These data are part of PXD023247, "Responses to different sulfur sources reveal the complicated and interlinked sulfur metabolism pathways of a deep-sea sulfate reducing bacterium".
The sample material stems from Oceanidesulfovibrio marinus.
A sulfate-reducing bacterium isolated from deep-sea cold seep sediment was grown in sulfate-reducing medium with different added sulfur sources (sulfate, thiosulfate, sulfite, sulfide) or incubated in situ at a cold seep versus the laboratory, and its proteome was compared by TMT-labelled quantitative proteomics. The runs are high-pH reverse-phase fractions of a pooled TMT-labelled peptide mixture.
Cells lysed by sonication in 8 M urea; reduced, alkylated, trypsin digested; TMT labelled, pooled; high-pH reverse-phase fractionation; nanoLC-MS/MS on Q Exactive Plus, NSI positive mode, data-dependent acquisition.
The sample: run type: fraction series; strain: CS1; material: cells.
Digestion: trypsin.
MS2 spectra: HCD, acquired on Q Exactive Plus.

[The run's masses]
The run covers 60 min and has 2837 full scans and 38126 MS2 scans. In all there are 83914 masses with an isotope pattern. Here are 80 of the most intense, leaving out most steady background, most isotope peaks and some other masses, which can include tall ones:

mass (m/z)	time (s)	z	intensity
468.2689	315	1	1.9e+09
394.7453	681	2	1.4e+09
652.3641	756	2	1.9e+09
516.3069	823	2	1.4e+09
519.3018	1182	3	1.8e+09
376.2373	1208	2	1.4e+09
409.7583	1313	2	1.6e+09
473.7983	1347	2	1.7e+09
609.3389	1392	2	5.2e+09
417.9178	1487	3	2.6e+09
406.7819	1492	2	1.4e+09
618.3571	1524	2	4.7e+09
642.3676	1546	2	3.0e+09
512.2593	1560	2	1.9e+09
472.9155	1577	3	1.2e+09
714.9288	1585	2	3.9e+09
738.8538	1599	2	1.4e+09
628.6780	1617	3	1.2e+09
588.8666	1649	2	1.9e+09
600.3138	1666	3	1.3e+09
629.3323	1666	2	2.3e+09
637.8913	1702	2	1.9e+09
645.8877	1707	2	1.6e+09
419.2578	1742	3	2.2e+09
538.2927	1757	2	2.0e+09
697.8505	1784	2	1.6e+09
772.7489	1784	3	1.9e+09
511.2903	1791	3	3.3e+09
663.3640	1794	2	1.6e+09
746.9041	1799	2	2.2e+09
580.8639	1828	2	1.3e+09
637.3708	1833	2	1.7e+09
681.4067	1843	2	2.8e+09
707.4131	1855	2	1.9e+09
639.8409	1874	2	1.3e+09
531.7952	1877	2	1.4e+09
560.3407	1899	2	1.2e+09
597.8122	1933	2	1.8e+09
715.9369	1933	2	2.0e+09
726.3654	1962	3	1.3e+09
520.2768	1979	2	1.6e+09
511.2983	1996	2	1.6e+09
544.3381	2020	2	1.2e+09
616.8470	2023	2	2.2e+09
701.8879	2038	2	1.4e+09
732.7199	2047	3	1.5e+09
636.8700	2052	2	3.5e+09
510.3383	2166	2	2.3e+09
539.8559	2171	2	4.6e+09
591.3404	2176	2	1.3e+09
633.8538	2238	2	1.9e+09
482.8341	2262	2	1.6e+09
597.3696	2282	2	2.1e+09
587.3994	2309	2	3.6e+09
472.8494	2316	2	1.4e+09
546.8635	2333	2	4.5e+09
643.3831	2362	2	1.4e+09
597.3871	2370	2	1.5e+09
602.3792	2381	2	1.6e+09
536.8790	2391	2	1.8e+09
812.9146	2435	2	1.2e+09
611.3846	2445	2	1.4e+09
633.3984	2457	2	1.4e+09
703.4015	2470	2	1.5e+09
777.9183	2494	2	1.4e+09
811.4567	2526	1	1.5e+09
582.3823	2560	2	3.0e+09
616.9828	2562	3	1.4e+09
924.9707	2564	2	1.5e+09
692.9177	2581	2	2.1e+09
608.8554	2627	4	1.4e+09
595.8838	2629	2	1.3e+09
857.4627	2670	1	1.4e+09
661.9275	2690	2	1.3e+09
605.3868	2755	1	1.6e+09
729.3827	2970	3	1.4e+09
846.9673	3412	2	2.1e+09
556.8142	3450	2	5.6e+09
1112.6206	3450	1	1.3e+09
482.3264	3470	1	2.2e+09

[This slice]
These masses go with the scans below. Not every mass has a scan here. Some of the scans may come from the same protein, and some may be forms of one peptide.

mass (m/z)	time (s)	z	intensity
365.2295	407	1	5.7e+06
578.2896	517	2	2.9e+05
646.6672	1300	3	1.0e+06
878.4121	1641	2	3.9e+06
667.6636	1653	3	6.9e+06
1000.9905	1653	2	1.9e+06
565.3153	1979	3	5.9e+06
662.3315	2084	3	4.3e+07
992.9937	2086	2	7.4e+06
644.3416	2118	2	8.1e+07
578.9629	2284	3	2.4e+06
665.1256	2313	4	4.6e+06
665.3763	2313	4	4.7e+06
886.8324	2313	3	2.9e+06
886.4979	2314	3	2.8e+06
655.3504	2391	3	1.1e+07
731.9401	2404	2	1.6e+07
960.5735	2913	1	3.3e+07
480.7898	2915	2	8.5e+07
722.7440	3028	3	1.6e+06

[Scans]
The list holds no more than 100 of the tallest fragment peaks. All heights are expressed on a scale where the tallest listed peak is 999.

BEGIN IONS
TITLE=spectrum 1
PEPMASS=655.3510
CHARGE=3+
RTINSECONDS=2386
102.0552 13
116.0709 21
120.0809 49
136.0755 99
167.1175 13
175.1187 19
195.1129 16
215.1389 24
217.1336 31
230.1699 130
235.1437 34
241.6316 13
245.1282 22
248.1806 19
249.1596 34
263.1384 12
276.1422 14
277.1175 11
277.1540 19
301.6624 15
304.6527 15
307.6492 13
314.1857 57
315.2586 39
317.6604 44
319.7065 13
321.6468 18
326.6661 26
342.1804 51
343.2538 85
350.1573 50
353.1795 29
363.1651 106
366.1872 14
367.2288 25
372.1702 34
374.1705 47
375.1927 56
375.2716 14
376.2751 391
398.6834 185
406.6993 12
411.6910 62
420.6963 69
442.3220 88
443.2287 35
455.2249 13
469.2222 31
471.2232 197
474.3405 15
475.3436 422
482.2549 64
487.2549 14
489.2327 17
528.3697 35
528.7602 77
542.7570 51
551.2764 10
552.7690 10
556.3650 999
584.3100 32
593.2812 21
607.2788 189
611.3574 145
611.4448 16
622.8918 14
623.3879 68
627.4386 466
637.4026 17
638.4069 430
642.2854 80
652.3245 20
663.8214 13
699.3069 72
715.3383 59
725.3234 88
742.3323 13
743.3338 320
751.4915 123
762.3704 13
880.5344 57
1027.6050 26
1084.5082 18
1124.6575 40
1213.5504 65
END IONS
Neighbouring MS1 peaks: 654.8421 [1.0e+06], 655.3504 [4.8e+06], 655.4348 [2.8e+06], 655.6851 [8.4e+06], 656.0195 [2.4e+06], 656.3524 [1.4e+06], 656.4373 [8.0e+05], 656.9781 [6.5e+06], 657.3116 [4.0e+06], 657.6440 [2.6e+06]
Fragment assignments:
imm. E: 102.0552
imm. F: 120.0809
imm. Y: 136.0755
internal PP-CO: 167.1175
internal PP: 195.1129
internal PF-CO: 217.1336
intact tag: 230.1699
internal YV-CO: 235.1437
b2 2+: 241.6316
internal PF: 245.1282
internal IY-CO: 249.1596
internal YV: 263.1384
internal FE: 277.1175
internal IY: 277.1540
y3 2+: 319.7065
b3 2+: 321.6468
internal PPF: 342.1804
b4-H2O 2+: 363.1651
b1: 367.2288
b4 2+: 372.1702
internal PFE: 374.1705
y1: 376.2751
b5-H2O 2+: 411.6910
b5 2+: 420.6963
internal TPPF: 443.2287
b6 2+: 469.2222
internal PPFE: 471.2232
y2: 475.3436
b2: 482.2549
internal PFEI: 487.2549
b7 2+: 542.7570
internal PPFEI: 584.3100
b8 2+: 607.2788
y8 2+: 611.3574
y3: 638.4069
b3: 642.2854
b9 2+: 663.8214
a4: 715.3383
b4-H2O: 725.3234
b4: 743.3338
y4: 751.4915
y5: 880.5344
y6: 1027.6050
b7: 1084.5082
y7: 1124.6575
b8: 1213.5504
Suggested sequence: (tmt)-HDC(cam)TPPFEIYVK(tmt) [0.99]
Source protein: Type I-C CRISPR-associated protein Cas7/Csd2 (cas7c, A0ABX6NI78)

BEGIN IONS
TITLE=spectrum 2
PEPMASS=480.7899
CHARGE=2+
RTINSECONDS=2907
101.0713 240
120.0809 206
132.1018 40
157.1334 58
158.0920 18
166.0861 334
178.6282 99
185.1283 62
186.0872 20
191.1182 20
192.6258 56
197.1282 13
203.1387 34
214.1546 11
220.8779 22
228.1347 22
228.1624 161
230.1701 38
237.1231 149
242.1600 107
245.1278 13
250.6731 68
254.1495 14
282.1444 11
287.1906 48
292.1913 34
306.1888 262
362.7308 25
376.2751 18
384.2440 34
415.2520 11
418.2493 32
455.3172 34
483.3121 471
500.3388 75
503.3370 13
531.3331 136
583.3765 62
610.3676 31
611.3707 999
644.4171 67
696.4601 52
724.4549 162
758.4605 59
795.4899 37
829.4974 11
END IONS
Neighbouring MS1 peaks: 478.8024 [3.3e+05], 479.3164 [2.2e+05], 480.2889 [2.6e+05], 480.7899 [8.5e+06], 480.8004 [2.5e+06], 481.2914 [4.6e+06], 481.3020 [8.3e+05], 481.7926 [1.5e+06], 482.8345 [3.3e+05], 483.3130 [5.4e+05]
Fragment assignments:
imm. Q: 101.0713
imm. F: 120.0809
internal LA-CO: 157.1334
y1: 166.0861
internal LA: 185.1283
internal PV: 197.1282
internal VQ: 228.1347
intact tag: 230.1701
y2: 237.1231
b1: 287.1906
b2: 384.2440
a3: 455.3172
b3: 483.3121
a4: 583.3765
b4: 611.3707
a5: 696.4601
b5: 724.4549
b6: 795.4899
Suggested sequence: (tmt)-GPVQLAF [0.99]
Source protein: Type I-C CRISPR-associated protein Cas7/Csd2 (cas7c, A0ABX6NI78)

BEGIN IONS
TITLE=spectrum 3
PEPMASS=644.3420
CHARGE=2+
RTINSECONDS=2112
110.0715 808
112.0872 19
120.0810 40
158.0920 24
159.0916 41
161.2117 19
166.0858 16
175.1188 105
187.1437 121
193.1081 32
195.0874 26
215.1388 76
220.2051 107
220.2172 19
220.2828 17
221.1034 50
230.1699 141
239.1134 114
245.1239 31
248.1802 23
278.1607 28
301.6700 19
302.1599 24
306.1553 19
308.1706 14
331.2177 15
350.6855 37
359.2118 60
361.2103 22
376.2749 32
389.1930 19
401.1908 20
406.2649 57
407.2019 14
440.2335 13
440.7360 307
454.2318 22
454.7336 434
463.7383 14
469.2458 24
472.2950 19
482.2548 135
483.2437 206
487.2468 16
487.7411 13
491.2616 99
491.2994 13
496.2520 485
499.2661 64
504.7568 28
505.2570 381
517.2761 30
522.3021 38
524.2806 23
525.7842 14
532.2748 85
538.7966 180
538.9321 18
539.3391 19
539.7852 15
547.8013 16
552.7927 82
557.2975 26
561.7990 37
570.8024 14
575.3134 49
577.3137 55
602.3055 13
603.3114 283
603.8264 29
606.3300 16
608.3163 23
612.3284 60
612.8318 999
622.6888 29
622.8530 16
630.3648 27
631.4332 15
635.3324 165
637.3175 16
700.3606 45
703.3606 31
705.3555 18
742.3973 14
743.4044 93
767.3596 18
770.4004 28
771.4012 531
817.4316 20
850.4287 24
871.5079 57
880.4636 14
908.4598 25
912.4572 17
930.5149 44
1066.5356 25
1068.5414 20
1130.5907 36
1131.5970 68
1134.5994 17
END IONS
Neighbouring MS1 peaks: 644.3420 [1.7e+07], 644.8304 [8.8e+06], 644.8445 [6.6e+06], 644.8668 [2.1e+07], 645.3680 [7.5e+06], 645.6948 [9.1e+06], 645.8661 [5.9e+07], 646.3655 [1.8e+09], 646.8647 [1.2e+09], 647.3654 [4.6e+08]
Fragment assignments:
imm. H: 110.0715
imm. F: 120.0810
y1: 166.0858
internal TL-CO: 187.1437
internal TL: 215.1388
internal HT-H2O: 221.1034
intact tag: 230.1699
internal HT: 239.1134
internal PAH: 306.1553
b1: 361.2103
internal PAHT: 407.2019
b7 2+: 454.7336
b8-H2O 2+: 496.2520
y4-H2O: 499.2661
b8 2+: 505.2570
y4: 517.2761
b3: 532.2748
b9-H2O 2+: 552.7927
b9 2+: 561.7990
a4: 575.3134
b4: 603.3114
parent-H2O 2+: 635.3324
b5: 700.3606
a6: 743.4044
b6: 771.4012
a7: 880.4636
b7: 908.4598
Suggested sequence: (tmt)-MGNAPAHTLF [0.99]
Source protein: Type I-C CRISPR-associated protein Cas7/Csd2 (cas7c, A0ABX6NI78)

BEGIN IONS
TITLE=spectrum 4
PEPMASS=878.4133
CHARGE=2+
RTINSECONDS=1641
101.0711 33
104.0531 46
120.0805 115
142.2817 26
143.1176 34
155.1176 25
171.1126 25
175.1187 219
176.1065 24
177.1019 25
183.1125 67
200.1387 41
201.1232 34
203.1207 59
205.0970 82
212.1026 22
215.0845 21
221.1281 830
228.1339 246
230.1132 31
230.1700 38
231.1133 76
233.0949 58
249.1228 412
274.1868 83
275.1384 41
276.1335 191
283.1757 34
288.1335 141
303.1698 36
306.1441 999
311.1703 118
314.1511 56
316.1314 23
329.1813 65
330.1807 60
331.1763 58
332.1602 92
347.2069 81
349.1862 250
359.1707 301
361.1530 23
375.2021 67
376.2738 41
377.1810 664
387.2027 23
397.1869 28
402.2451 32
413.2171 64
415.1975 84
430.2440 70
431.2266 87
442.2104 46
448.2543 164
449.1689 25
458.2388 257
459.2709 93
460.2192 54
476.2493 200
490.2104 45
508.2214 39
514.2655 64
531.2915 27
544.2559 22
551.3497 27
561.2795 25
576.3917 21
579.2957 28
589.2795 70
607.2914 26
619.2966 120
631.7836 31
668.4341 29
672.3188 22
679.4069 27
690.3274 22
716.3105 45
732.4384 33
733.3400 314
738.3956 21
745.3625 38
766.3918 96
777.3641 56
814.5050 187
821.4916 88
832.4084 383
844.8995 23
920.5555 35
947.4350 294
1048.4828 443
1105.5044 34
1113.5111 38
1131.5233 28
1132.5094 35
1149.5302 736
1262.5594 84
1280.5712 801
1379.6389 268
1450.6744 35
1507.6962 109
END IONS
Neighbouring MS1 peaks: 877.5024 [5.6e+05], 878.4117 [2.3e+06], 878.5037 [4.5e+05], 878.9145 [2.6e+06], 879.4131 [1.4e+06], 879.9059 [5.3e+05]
Fragment assignments:
imm. Q: 101.0711
imm. M: 104.0531
imm. F: 120.0805
internal AV-CO: 143.1176
internal AV: 171.1126
y1: 175.1187
internal FG-CO: 177.1019
internal QV-CO: 200.1387
internal FG: 205.0970
internal MT-H2O: 215.0845
a2: 221.1281
internal QV: 228.1339
b2-H2O: 231.1133
internal MT: 233.0949
b2: 249.1228
y2: 274.1868
internal FGA: 276.1335
b3-H2O: 288.1335
b3: 306.1441
a4: 349.1862
b4-H2O: 359.1707
internal FGAV: 375.2021
b4: 377.1810
y3: 402.2451
a5: 448.2543
internal MTTD: 449.1689
b5-H2O: 458.2388
y4: 459.2709
b5: 476.2493
a6: 579.2957
b6-H2O: 589.2795
b6: 607.2914
y5: 619.2966
y11-H2O 2+: 631.7836
y12 2+: 690.3274
y6-NH3: 716.3105
y6: 733.3400
y7: 832.4084
y8: 947.4350
y9: 1048.4828
y10-H2O: 1131.5233
y10-NH3: 1132.5094
y10: 1149.5302
y11-H2O: 1262.5594
y11: 1280.5712
y12: 1379.6389
y13: 1450.6744
y14: 1507.6962
Suggested sequence: TFGAVMTTDVNC(cam)GQVR [0.99]
Source protein: Type I-C CRISPR-associated protein Cas7/Csd2 (cas7c, A0ABX6NI78)

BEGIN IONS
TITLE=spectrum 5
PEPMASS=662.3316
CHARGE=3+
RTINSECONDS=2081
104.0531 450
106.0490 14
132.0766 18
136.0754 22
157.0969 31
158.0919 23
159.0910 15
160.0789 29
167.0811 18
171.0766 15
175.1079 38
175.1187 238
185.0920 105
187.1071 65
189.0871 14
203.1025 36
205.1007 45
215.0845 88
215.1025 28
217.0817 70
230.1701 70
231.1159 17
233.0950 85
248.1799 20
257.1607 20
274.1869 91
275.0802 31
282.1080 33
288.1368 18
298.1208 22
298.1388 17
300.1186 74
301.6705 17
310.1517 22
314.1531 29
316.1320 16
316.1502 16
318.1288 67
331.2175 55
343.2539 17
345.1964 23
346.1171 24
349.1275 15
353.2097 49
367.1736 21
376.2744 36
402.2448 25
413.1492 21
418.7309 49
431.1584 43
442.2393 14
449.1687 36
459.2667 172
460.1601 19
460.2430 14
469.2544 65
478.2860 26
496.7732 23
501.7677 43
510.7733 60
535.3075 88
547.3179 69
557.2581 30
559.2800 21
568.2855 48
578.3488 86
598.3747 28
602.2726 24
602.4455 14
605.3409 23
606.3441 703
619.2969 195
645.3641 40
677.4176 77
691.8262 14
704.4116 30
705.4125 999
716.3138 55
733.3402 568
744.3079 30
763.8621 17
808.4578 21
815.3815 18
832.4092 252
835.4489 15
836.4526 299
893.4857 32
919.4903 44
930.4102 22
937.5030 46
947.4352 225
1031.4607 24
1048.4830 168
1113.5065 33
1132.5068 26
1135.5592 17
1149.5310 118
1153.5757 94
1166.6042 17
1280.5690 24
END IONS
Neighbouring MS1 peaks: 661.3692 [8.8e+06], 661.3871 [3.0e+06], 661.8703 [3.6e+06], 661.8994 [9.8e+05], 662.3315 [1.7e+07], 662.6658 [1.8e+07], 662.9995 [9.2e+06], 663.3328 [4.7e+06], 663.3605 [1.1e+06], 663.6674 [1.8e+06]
Relative to scan 4, the neutral mass is about 229.16 Da heavier. Recurring here: that scan's y4, y5, y6, y7, y8, y9, y10 and y11. Shifted by that mass: that scan's b2 to 478.2860, b3 to 535.3075, b4 to 606.3441, b5 to 705.4125, b6 to 836.4526.
Fragment assignments:
imm. M: 104.0531
y1-NH3: 158.0919
internal TT-CO: 175.1079
y1: 175.1187
internal TT-H2O: 185.0920
internal DV-CO: 187.1071
internal TD-CO: 189.0871
internal TT: 203.1025
internal MT-CO: 205.1007
internal MT-H2O: 215.0845
internal DV: 215.1025
internal TD: 217.0817
intact tag: 230.1701
internal VM: 231.1159
internal MT: 233.0950
y2-NH3: 257.1607
y2: 274.1869
internal NC(cam): 275.0802
internal TDV-H2O: 298.1388
internal TTD-H2O: 300.1186
y5 2+: 310.1517
internal TDV: 316.1502
internal TTD: 318.1288
b1: 331.2175
internal C(cam)GQ: 346.1171
y6 2+: 367.1736
y3: 402.2448
y4-NH3: 442.2393
internal MTTD: 449.1687
y4: 459.2667
internal NC(cam)GQ: 460.1601
b2: 478.2860
b3: 535.3075
a4: 578.3488
y5-NH3: 602.2726
b4: 606.3441
y5: 619.2969
a5: 677.4176
b5: 705.4125
y6-NH3: 716.3138
y6: 733.3402
a6: 808.4578
y7-NH3: 815.3815
y7: 832.4092
b6: 836.4526
b7-H2O: 919.4903
y8-NH3: 930.4102
b7: 937.5030
y8: 947.4352
y9-NH3: 1031.4607
y9: 1048.4830
y10-NH3: 1132.5068
b9-H2O: 1135.5592
y10: 1149.5310
b9: 1153.5757
y11: 1280.5690
Suggested sequence: (tmt)-TFGAVMTTDVNC(cam)GQVR [0.99]
Source protein: Type I-C CRISPR-associated protein Cas7/Csd2 (cas7c, A0ABX6NI78)

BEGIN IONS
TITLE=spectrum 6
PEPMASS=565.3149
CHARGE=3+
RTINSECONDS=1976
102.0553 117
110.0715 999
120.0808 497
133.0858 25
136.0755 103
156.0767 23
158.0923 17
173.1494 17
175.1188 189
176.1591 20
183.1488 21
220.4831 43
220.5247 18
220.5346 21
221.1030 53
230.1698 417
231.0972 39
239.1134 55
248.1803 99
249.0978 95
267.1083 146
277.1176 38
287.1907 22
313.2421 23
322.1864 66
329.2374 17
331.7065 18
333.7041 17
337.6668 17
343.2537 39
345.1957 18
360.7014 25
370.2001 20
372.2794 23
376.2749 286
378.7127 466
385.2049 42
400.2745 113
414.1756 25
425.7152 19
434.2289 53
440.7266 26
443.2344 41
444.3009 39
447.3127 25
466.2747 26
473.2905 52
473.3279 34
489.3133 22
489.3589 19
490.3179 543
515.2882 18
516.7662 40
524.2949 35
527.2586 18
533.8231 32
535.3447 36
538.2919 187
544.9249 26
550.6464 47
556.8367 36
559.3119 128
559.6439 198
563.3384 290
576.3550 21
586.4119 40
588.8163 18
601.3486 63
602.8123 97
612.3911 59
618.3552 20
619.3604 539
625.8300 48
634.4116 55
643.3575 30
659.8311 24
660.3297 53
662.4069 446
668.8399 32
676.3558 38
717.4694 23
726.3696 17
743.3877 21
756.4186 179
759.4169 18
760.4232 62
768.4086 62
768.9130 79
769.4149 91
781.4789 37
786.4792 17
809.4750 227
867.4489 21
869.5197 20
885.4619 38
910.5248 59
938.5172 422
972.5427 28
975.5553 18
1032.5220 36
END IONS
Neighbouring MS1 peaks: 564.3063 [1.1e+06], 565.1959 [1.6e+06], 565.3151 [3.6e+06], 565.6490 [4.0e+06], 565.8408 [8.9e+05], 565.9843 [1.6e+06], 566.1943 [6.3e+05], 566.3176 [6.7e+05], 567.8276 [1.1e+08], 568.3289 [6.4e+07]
Fragment assignments:
imm. E: 102.0553
imm. H: 110.0715
imm. F: 120.0808
imm. Y: 136.0755
intact tag: 230.1698
internal EH-CO: 239.1134
internal EH-H2O: 249.0978
internal EH: 267.1083
internal FE: 277.1176
b1: 287.1907
y4-NH3 2+: 370.2001
a2: 372.2794
y1: 376.2749
y4 2+: 378.7127
b2: 400.2745
internal FEH: 414.1756
y5-H2O 2+: 434.2289
y5 2+: 443.2344
y2-NH3: 473.2905
y2: 490.3179
y6 2+: 516.7662
a3: 535.3447
b7 2+: 538.2919
parent-H2O 3+: 559.3119
parent-NH3 3+: 559.6439
b3: 563.3384
y3-H2O: 601.3486
b8 2+: 602.8123
y3: 619.3604
a4: 634.4116
b9 2+: 659.8311
b4: 662.4069
y4: 756.4186
a5: 781.4789
b5: 809.4750
y5-H2O: 867.4489
y5: 885.4619
a6: 910.5248
b6: 938.5172
y6: 1032.5220
Suggested sequence: (tmt)-GLYVFEHENK(tmt) [0.99]
Source protein: Type I-C CRISPR-associated protein Cas7/Csd2 (cas7c, A0ABX6NI78)

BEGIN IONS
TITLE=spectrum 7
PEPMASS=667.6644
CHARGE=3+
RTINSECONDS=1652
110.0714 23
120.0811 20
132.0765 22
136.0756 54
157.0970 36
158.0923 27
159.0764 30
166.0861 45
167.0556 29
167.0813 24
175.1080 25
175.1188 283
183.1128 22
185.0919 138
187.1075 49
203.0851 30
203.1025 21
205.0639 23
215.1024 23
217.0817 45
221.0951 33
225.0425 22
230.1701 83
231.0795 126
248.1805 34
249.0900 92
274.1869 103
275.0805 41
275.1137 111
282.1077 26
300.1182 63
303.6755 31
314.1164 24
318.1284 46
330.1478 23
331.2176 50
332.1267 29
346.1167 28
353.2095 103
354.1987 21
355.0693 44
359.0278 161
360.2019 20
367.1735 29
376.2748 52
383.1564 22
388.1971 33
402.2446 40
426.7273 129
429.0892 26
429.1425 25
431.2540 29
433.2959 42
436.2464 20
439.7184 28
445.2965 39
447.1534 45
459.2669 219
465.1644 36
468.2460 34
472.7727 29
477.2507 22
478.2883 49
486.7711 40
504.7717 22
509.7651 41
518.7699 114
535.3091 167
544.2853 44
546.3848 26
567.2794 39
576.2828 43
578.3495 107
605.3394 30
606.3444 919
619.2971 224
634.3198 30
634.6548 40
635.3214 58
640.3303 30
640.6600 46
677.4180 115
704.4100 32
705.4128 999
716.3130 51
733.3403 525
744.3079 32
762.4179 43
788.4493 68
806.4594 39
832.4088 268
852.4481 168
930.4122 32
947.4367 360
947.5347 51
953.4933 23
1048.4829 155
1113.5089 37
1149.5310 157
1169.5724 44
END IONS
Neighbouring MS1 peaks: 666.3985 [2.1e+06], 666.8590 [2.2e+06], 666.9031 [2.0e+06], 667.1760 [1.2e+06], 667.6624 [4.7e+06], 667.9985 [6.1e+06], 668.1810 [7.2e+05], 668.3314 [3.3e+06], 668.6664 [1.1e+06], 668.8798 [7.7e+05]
Compared with scan 5, the neutral mass is about 16.00 Da heavier. Shared peaks include scan 5's y4, y5, y6, y6 2+, y7, y8, y9 and y10. Shifted by that mass: scan 5's b6 to 852.4481, b7 to 953.4933, b9 to 1169.5724.
Fragment assignments:
imm. F: 120.0811
y1-NH3: 158.0923
internal TT-CO: 175.1080
y1: 175.1188
internal TT-H2O: 185.0919
internal DV-CO: 187.1075
internal TT: 203.1025
internal DV: 215.1024
internal TD: 217.0817
internal M(ox)T-CO: 221.0951
intact tag: 230.1701
internal M(ox)T-H2O: 231.0795
internal M(ox)T: 249.0900
y2: 274.1869
internal NC(cam): 275.0805
internal TTD-H2O: 300.1182
internal TTD: 318.1284
b1: 331.2176
internal C(cam)GQ: 346.1167
y6 2+: 367.1735
y3: 402.2446
y4: 459.2669
internal M(ox)TTD: 465.1644
b2: 478.2883
b3: 535.3091
a4: 578.3495
b4: 606.3444
y5: 619.2971
a5: 677.4180
b5: 705.4128
y6-NH3: 716.3130
y6: 733.3403
b6-CH4SO: 788.4493
y7: 832.4088
b6: 852.4481
y8-NH3: 930.4122
y8: 947.4367
b7: 953.4933
y9: 1048.4829
y10: 1149.5310
b9: 1169.5724
Suggested sequence: (tmt)-TFGAVM(ox)TTDVNC(cam)GQVR [0.99]
Source protein: Type I-C CRISPR-associated protein Cas7/Csd2 (cas7c, A0ABX6NI78)

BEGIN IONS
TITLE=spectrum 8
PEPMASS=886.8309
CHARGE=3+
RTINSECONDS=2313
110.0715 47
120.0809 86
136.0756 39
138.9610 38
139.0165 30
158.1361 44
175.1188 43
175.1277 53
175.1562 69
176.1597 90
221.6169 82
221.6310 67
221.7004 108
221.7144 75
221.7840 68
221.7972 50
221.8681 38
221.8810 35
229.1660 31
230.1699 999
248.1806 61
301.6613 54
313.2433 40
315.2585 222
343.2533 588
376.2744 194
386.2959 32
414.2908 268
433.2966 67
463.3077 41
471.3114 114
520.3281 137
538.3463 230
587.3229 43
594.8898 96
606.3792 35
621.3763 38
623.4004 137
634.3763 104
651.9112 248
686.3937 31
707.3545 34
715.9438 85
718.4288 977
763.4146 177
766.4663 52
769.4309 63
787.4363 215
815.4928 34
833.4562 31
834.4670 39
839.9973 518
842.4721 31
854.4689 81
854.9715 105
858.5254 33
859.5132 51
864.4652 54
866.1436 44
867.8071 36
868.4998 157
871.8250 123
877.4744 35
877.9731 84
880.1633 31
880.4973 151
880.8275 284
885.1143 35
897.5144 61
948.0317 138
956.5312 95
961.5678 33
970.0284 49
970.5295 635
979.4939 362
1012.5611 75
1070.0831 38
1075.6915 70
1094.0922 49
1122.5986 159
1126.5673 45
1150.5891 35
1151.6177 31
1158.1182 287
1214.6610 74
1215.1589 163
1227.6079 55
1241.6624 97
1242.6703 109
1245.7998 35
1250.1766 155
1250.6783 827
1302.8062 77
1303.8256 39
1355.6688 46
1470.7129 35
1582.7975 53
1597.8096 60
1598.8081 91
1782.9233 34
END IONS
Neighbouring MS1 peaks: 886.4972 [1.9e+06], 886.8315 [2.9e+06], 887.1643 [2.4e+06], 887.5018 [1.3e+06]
Fragment assignments:
imm. F: 120.0809
imm. Y: 136.0756
intact tag: 230.1699
a1: 315.2585
b1: 343.2533
y1: 376.2744
a2: 386.2959
b2: 414.2908
y2: 463.3077
b3: 471.3114
y3: 520.3281
y6 2+: 538.3463
y7 2+: 594.8898
a4: 606.3792
y4: 621.3763
y8 2+: 623.4004
b4: 634.3763
y9 2+: 651.9112
y10 2+: 715.9438
y5: 718.4288
b5: 763.4146
y11 2+: 766.4663
y12 2+: 839.9973
b6: 864.4652
parent-H2O 3+: 880.4973
parent-NH3 3+: 880.8275
y13 2+: 897.5144
y14 2+: 948.0317
b14 2+: 970.5295
b7: 979.4939
y15 2+: 1012.5611
y6: 1075.6915
y16 2+: 1094.0922
y17 2+: 1122.5986
b8: 1126.5673
y18 2+: 1158.1182
b9: 1227.6079
y8: 1245.7998
y9: 1302.8062
b10: 1355.6688
b13: 1582.7975
Suggested sequence: (tmt)-IAGYETDFTQGGLK(tmt)PTGSK(tmt) picked at isotope +1 [0.99]
Source protein: Flagellar basal-body rod protein FlgF (flgF, A0A6P1ZHR2)

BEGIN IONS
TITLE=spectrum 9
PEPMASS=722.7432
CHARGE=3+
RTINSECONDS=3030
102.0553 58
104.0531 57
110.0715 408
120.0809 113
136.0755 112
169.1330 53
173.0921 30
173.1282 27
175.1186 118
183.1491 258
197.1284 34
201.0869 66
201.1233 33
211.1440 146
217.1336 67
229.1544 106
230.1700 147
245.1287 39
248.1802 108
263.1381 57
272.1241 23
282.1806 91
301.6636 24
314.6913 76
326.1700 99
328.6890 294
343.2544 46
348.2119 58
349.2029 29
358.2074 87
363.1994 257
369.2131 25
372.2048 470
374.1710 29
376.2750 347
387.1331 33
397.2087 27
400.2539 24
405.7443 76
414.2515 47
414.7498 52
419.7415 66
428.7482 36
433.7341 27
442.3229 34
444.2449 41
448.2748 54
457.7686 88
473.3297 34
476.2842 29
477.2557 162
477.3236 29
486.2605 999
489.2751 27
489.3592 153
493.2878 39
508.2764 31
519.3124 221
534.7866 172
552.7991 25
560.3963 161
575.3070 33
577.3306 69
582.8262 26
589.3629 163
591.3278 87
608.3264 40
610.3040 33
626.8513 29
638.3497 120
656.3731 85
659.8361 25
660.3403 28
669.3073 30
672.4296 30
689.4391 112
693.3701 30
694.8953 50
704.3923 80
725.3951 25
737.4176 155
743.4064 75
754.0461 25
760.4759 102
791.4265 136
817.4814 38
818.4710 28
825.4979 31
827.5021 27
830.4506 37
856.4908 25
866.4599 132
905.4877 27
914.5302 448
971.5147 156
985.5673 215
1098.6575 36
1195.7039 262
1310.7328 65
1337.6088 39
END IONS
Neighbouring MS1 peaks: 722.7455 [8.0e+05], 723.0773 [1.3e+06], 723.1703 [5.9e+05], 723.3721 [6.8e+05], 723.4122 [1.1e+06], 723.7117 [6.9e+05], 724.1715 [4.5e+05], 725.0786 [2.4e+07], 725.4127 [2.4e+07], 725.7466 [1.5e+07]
Fragment assignments:
imm. H: 110.0715
imm. F: 120.0809
internal SI-CO: 173.1282
y1: 175.1186
internal PI-CO: 183.1491
internal SI: 201.1233
internal PI: 211.1440
intact tag: 230.1700
internal PIA: 282.1806
internal IDP: 326.1700
b4 2+: 328.6890
b5-H2O 2+: 363.1994
b5 2+: 372.2048
internal DPIA: 397.2087
b6-H2O 2+: 419.7415
b6 2+: 428.7482
b2: 448.2748
y8 2+: 457.7686
y4: 476.2842
b7-H2O 2+: 477.2557
b7 2+: 486.2605
y9 2+: 493.2878
b3: 519.3124
b8 2+: 534.7866
y5: 589.3629
b9 2+: 591.3278
b10 2+: 626.8513
b4: 656.3731
y6: 704.3923
b5-H2O: 725.3951
b5: 743.4064
y7: 817.4814
b6: 856.4908
y8: 914.5302
b7: 971.5147
y9: 985.5673
y10: 1098.6575
y11: 1195.7039
y12: 1310.7328
Suggested sequence: (tmt)-AFAHSIDPIAPLDISITR [0.98]
Source protein: Type I-C CRISPR-associated protein Cas7/Csd2 (cas7c, A0ABX6NI78)

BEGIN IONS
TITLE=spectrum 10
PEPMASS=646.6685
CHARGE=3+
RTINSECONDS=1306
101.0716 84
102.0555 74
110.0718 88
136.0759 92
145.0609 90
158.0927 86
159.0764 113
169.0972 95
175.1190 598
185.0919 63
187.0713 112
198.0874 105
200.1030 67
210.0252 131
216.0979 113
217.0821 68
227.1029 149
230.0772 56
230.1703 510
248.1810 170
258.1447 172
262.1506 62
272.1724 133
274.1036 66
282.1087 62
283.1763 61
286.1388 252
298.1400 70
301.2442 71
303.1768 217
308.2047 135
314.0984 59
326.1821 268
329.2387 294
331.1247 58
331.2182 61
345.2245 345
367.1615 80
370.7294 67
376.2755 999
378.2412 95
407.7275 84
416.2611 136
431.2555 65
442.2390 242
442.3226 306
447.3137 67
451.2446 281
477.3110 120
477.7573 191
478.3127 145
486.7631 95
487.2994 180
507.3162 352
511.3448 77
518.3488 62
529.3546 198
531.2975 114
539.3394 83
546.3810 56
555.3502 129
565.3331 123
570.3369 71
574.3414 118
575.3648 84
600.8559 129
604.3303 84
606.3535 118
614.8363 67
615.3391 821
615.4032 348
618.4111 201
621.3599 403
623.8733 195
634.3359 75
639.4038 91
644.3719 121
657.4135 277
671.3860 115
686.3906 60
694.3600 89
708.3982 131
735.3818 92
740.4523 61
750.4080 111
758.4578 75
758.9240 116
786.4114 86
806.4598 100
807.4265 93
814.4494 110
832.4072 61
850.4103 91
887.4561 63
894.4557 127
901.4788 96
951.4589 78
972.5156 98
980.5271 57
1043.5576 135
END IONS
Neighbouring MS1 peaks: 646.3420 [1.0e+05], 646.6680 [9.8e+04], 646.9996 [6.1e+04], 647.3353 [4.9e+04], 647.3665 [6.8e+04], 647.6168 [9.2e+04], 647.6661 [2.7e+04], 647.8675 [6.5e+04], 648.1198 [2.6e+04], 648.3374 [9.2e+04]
Fragment assignments:
imm. Q: 101.0716
y1-NH3: 158.0927
y1: 175.1190
intact tag: 230.1703
a1: 301.2442
y2: 303.1768
b1: 329.2387
internal TND: 331.1247
y3: 416.2611
b2: 442.3226
y4: 487.2994
b3-H2O: 511.3448
b3: 529.3546
y5-CH4SO: 570.3369
y5: 634.3359
b4-H2O: 639.4038
b4: 657.4135
y6-CH4SO: 671.3860
y6: 735.3818
b5-H2O: 740.4523
b5: 758.4578
y7-CH4SO: 786.4114
y7: 850.4103
y8-CH4SO: 887.4561
y8: 951.4589
Suggested sequence: (tmt)-VISQTNDTDTM(ox)AIQR [0.99]
Source protein: Flagellar basal-body rod protein FlgF (flgF, A0A6P1ZHR2)

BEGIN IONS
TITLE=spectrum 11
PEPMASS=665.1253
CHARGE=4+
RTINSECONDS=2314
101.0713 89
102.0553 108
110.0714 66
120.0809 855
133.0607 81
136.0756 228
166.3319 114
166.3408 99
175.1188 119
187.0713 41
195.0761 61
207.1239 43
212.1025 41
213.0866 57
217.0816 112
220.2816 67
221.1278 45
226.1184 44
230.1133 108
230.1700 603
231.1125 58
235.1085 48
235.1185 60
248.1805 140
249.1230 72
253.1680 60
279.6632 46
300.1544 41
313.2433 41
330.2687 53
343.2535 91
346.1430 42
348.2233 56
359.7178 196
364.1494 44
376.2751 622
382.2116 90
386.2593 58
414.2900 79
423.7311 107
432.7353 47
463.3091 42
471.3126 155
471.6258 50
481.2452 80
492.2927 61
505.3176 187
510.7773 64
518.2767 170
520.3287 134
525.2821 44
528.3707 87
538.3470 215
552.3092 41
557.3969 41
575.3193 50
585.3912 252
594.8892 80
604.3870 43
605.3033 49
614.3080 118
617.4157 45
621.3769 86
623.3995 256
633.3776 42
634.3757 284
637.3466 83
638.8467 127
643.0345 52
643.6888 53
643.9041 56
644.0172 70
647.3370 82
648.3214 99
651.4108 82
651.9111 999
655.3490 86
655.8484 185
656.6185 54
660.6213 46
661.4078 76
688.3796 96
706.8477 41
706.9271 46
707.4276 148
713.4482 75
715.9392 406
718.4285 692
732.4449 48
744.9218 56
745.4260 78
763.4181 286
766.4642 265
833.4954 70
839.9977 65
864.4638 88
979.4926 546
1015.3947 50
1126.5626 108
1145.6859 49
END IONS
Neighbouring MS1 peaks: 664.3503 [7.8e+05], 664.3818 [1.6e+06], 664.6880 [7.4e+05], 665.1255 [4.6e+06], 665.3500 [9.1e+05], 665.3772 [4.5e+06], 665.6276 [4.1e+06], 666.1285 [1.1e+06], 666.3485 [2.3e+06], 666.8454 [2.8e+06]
Fragment assignments:
imm. Q: 101.0713
imm. E: 102.0553
imm. F: 120.0809
imm. Y: 136.0756
internal TQ-H2O: 212.1025
internal TD: 217.0816
internal FT-CO: 221.1278
internal TQ: 230.1133
intact tag: 230.1700
internal FT-H2O: 231.1125
internal FT: 249.1230
b1: 343.2535
y5 2+: 359.7178
internal TDF: 364.1494
y1: 376.2751
b2: 414.2900
y2: 463.3091
b3: 471.3126
y3: 520.3287
internal GLK(tmt): 528.3707
y6 2+: 538.3470
internal GGLK(tmt): 585.3912
y7 2+: 594.8892
y4: 621.3769
y8 2+: 623.3995
b4: 634.3757
y9 2+: 651.9111
parent-H2O 4+: 660.6213
y10-NH3 2+: 707.4276
y10 2+: 715.9392
y5: 718.4285
b5: 763.4181
y11 2+: 766.4642
y12 2+: 839.9977
b6: 864.4638
b7: 979.4926
b8: 1126.5626
Suggested sequence: (tmt)-IAGYETDFTQGGLK(tmt)PTGSK(tmt) [0.99]
Source protein: Flagellar basal-body rod protein FlgF (flgF, A0A6P1ZHR2)

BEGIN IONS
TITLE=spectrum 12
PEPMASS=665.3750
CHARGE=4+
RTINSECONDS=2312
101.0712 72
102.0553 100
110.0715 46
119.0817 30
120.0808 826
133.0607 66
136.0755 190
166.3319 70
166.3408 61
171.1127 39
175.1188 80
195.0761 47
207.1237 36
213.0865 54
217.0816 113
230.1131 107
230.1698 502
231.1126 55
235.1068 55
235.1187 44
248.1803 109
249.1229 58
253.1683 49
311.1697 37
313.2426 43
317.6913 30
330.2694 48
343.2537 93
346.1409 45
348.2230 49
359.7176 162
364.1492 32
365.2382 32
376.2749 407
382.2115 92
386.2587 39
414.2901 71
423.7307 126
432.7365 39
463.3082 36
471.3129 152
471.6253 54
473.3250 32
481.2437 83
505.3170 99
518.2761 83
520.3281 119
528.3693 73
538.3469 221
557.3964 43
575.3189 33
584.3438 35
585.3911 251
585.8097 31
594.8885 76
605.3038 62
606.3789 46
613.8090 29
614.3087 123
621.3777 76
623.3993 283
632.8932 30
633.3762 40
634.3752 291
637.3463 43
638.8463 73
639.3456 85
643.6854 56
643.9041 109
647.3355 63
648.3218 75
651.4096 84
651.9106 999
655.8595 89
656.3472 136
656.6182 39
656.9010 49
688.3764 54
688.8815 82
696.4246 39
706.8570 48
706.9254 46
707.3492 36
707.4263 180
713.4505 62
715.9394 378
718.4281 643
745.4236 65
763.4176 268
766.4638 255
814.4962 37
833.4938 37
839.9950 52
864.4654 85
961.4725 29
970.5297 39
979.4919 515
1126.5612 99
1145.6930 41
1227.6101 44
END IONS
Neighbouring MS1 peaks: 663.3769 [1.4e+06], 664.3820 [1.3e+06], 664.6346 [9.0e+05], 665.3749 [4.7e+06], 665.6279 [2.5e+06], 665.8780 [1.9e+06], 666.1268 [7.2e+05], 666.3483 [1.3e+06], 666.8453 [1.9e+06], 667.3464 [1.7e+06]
Fragment assignments:
imm. Q: 101.0712
imm. E: 102.0553
imm. F: 120.0808
imm. Y: 136.0755
internal GL: 171.1127
internal TD: 217.0816
internal TQ: 230.1131
intact tag: 230.1698
internal FT-H2O: 231.1126
internal FT: 249.1229
b1: 343.2537
internal TDF-H2O: 346.1409
y5 2+: 359.7176
internal TDF: 364.1492
y1: 376.2749
b2: 414.2901
y2: 463.3082
b3: 471.3129
y3: 520.3281
internal GLK(tmt): 528.3693
y6 2+: 538.3469
internal GGLK(tmt): 585.3911
y7 2+: 594.8885
a4: 606.3789
y4: 621.3777
y8 2+: 623.3993
b4: 634.3752
y9 2+: 651.9106
y10-NH3 2+: 707.4263
y10 2+: 715.9394
y5: 718.4281
b5: 763.4176
y11 2+: 766.4638
y12 2+: 839.9950
b6: 864.4654
b7-H2O: 961.4725
b14 2+: 970.5297
b7: 979.4919
b8: 1126.5612
b9: 1227.6101
Suggested sequence: (tmt)-IAGYETDFTQGGLK(tmt)PTGSK(tmt) picked at isotope +1 [0.99]
Source protein: Flagellar basal-body rod protein FlgF (flgF, A0A6P1ZHR2)

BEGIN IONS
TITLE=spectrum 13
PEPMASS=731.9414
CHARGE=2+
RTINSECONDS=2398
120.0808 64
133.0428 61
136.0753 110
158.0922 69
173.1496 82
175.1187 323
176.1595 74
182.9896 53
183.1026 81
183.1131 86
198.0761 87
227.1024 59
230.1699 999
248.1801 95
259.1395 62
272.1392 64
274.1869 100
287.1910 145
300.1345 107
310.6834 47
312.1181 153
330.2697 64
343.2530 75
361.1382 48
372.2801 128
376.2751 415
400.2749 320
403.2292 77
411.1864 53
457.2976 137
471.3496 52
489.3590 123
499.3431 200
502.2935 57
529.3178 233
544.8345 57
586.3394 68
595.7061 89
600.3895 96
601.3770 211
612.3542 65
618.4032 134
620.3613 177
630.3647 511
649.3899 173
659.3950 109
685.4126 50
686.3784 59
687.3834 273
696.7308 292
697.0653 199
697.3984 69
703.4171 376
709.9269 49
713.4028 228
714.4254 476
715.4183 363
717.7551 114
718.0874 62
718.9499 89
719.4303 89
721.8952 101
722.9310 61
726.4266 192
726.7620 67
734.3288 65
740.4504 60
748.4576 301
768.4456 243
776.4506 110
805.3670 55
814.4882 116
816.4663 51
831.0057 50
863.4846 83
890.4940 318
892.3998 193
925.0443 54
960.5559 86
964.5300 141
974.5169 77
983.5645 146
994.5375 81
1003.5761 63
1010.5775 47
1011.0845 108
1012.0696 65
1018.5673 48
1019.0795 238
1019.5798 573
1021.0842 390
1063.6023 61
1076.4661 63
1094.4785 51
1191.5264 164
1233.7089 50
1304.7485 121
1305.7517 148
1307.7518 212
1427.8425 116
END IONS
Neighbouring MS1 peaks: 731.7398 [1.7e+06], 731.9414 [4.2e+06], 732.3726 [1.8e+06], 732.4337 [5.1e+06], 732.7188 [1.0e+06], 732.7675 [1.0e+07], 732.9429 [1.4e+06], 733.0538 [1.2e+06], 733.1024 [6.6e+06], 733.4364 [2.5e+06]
Fragment assignments:
imm. C(cam): 133.0428
intact tag: 230.1699
b1: 287.1910
a2: 372.2801
y1: 376.2751
b2: 400.2749
a3: 471.3496
y2: 489.3590
b3: 499.3431
b4: 600.3895
y3: 649.3899
b5: 715.4183
parent-H2O 2+: 722.9310
y4: 748.4576
b6: 814.4882
y5: 863.4846
y6: 964.5300
b7: 974.5169
y7: 1063.6023
Suggested sequence: (tmt)-GLVTDVC(cam)LK(tmt) [0.99]
Source protein: Type I-C CRISPR-associated protein Cas7/Csd2 (cas7c, A0ABX6NI78)

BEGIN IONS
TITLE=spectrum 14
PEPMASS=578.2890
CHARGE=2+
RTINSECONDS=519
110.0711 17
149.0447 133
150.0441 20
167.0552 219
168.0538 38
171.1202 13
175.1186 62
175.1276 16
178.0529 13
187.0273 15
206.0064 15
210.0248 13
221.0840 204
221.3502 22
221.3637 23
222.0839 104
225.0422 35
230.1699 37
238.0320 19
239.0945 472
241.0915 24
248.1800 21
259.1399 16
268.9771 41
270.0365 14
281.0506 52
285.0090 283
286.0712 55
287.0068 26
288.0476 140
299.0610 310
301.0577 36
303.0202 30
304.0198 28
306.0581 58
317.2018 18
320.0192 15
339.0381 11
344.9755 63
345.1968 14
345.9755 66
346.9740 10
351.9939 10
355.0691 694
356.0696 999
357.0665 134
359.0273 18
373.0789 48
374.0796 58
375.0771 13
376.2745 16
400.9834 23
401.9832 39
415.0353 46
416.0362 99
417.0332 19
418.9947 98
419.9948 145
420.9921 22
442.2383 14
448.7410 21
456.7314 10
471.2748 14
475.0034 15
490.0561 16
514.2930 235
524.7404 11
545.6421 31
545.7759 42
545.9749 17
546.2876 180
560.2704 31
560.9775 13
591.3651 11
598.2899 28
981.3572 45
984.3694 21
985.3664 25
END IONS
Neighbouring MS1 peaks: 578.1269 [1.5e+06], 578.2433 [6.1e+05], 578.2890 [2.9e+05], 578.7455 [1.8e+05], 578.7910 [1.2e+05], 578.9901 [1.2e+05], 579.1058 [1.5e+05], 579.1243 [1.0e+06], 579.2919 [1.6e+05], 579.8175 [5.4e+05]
Fragment assignments: nothing assigned
Suggested sequence: unidentified

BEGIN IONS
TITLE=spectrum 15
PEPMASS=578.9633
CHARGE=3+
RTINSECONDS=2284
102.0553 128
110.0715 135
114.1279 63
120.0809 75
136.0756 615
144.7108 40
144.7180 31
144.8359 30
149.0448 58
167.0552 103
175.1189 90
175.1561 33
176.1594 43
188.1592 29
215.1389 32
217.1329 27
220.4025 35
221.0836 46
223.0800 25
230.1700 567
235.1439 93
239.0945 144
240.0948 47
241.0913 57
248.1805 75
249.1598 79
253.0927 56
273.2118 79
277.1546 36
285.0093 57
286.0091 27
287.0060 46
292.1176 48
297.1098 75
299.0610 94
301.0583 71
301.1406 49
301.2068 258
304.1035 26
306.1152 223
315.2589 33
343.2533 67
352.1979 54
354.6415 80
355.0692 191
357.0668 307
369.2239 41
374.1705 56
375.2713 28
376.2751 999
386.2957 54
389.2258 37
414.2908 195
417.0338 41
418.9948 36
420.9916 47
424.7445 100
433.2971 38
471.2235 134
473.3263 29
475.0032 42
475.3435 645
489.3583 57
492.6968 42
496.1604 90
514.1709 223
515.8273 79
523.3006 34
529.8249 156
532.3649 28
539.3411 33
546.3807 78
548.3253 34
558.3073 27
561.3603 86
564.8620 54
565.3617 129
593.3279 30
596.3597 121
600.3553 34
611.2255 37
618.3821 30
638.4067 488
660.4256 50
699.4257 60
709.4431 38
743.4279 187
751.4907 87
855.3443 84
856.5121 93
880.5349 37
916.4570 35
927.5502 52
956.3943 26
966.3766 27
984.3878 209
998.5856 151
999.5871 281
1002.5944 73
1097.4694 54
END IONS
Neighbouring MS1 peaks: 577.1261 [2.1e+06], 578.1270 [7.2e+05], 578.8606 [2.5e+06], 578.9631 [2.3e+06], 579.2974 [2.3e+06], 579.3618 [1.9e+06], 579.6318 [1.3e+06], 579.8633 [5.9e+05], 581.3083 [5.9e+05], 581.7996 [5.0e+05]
Against scan 1, the neutral mass is about 229.16 Da lighter. The peaks in common include that scan's y1, y2, y3, y4 and y5. Moved by the same mass, divided by the ion's charge: scan 1's b2 to 253.0927, b4 to 514.1709, b5 2+ to 306.1152, b6 2+ to 354.6415, b7 to 855.3443.
Fragment assignments:
imm. E: 102.0553
imm. H: 110.0715
imm. F: 120.0809
imm. Y: 136.0756
intact tag: 230.1700
internal IY-CO: 249.1598
b2: 253.0927
internal IY: 277.1546
b5-H2O 2+: 297.1098
b5 2+: 306.1152
b6 2+: 354.6415
internal PFE: 374.1705
y1: 376.2751
internal PPFE: 471.2235
y2: 475.3435
b8 2+: 492.6968
b4-H2O: 496.1604
b4: 514.1709
b5: 611.2255
y3: 638.4067
y4: 751.4907
b7: 855.3443
y5: 880.5349
a8: 956.3943
b8-H2O: 966.3766
b8: 984.3878
b9: 1097.4694
Suggested sequence: HDC(cam)TPPFEIYVK(tmt) [0.99]
Source protein: Type I-C CRISPR-associated protein Cas7/Csd2 (cas7c, A0ABX6NI78)

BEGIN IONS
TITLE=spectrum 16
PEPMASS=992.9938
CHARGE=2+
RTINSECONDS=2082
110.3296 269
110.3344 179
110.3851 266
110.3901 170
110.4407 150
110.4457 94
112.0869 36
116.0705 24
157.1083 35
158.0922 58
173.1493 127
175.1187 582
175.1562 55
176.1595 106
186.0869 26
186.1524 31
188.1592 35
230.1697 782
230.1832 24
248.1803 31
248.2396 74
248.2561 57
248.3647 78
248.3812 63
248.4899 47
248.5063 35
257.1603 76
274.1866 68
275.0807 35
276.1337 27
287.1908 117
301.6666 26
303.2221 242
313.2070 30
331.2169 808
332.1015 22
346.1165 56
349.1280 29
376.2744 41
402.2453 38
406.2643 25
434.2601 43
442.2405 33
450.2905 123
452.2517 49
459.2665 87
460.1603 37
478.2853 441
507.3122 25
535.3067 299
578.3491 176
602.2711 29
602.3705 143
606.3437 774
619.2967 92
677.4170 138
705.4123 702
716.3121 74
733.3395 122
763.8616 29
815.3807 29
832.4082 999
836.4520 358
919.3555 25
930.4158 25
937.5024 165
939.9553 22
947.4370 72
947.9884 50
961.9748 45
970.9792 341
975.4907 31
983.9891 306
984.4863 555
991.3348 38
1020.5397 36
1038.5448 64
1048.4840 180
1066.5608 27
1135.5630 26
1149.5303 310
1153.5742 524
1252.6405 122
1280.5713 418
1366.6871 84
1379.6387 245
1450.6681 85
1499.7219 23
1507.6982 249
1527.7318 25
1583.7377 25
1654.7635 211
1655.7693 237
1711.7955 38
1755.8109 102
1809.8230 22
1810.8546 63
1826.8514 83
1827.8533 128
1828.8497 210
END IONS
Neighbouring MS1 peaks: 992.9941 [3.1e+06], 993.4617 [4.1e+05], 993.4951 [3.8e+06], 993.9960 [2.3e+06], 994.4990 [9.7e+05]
Same neutral mass as scan 5, at another charge and at about the same time. Recurring here: scan 5's y4, y5, y6, y7, y8, y9, y10 and y11.
Fragment assignments:
imm. R-NH3: 112.0869
y1-H2O: 157.1083
y1-NH3: 158.0922
y1: 175.1187
internal GQ: 186.0869
intact tag: 230.1697
y2-NH3: 257.1603
y2: 274.1866
internal NC(cam): 275.0807
internal FGA: 276.1337
a1: 303.2221
b1: 331.2169
internal NC(cam)G: 332.1015
internal C(cam)GQ: 346.1165
y3: 402.2453
y4-NH3: 442.2405
a2: 450.2905
y4: 459.2665
internal NC(cam)GQ: 460.1603
b2: 478.2853
a3: 507.3122
b3: 535.3067
a4: 578.3491
y5-NH3: 602.2711
b4: 606.3437
y5: 619.2967
a5: 677.4170
b5: 705.4123
y6-NH3: 716.3121
y6: 733.3395
y7-NH3: 815.3807
y7: 832.4082
b6: 836.4520
y8-NH3: 930.4158
b7: 937.5024
y8: 947.4370
parent-H2O 2+: 983.9891
parent-NH3 2+: 984.4863
b8-H2O: 1020.5397
b8: 1038.5448
y9: 1048.4840
b9-H2O: 1135.5630
y10: 1149.5303
b9: 1153.5742
b10: 1252.6405
y11: 1280.5713
b11: 1366.6871
y12: 1379.6387
y13: 1450.6681
y14: 1507.6982
b13: 1583.7377
y15: 1654.7635
y15 13C: 1655.7693
b14: 1711.7955
b15: 1810.8546
Suggested sequence: (tmt)-TFGAVMTTDVNC(cam)GQVR [0.99]
Source protein: Type I-C CRISPR-associated protein Cas7/Csd2 (cas7c, A0ABX6NI78)

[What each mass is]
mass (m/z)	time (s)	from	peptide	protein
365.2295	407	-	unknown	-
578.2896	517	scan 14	unknown	-
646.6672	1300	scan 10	(tmt)-VISQTNDTDTM(ox)AIQR	flgF
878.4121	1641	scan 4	TFGAVMTTDVNC(cam)GQVR	cas7c
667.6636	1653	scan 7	(tmt)-TFGAVM(ox)TTDVNC(cam)GQVR	cas7c
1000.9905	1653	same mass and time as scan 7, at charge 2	(tmt)-TFGAVM(ox)TTDVNC(cam)GQVR	cas7c
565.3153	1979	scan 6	(tmt)-GLYVFEHENK(tmt)	cas7c
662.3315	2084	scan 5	(tmt)-TFGAVMTTDVNC(cam)GQVR	cas7c
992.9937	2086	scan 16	(tmt)-TFGAVMTTDVNC(cam)GQVR	cas7c
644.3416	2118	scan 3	(tmt)-MGNAPAHTLF	cas7c
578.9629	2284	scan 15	HDC(cam)TPPFEIYVK(tmt)	cas7c
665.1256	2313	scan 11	(tmt)-IAGYETDFTQGGLK(tmt)PTGSK(tmt)	flgF
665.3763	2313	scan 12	(tmt)-IAGYETDFTQGGLK(tmt)PTGSK(tmt) picked at isotope +1	flgF
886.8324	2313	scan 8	(tmt)-IAGYETDFTQGGLK(tmt)PTGSK(tmt) picked at isotope +1	flgF
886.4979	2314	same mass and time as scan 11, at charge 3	(tmt)-IAGYETDFTQGGLK(tmt)PTGSK(tmt)	flgF
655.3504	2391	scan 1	(tmt)-HDC(cam)TPPFEIYVK(tmt)	cas7c
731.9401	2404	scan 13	(tmt)-GLVTDVC(cam)LK(tmt)	cas7c
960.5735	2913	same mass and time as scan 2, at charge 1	(tmt)-GPVQLAF	cas7c
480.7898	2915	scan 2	(tmt)-GPVQLAF	cas7c
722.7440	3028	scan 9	(tmt)-AFAHSIDPIAPLDISITR	cas7c

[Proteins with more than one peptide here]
- Scans 1, 2, 3, 4, 5, 6, 7, 9, 13, 15 and 16: 7 peptides of Type I-C CRISPR-associated protein Cas7/Csd2 (cas7c, A0ABX6NI78). These scans cover residues 40-48, 59-70, 118-156 and 229-248 of its 288 residues.
- Scans 8, 10, 11 and 12: 2 peptides of Flagellar basal-body rod protein FlgF (flgF, A0A6P1ZHR2). These scans cover residues 77-95 and 242-256 of its 261 residues.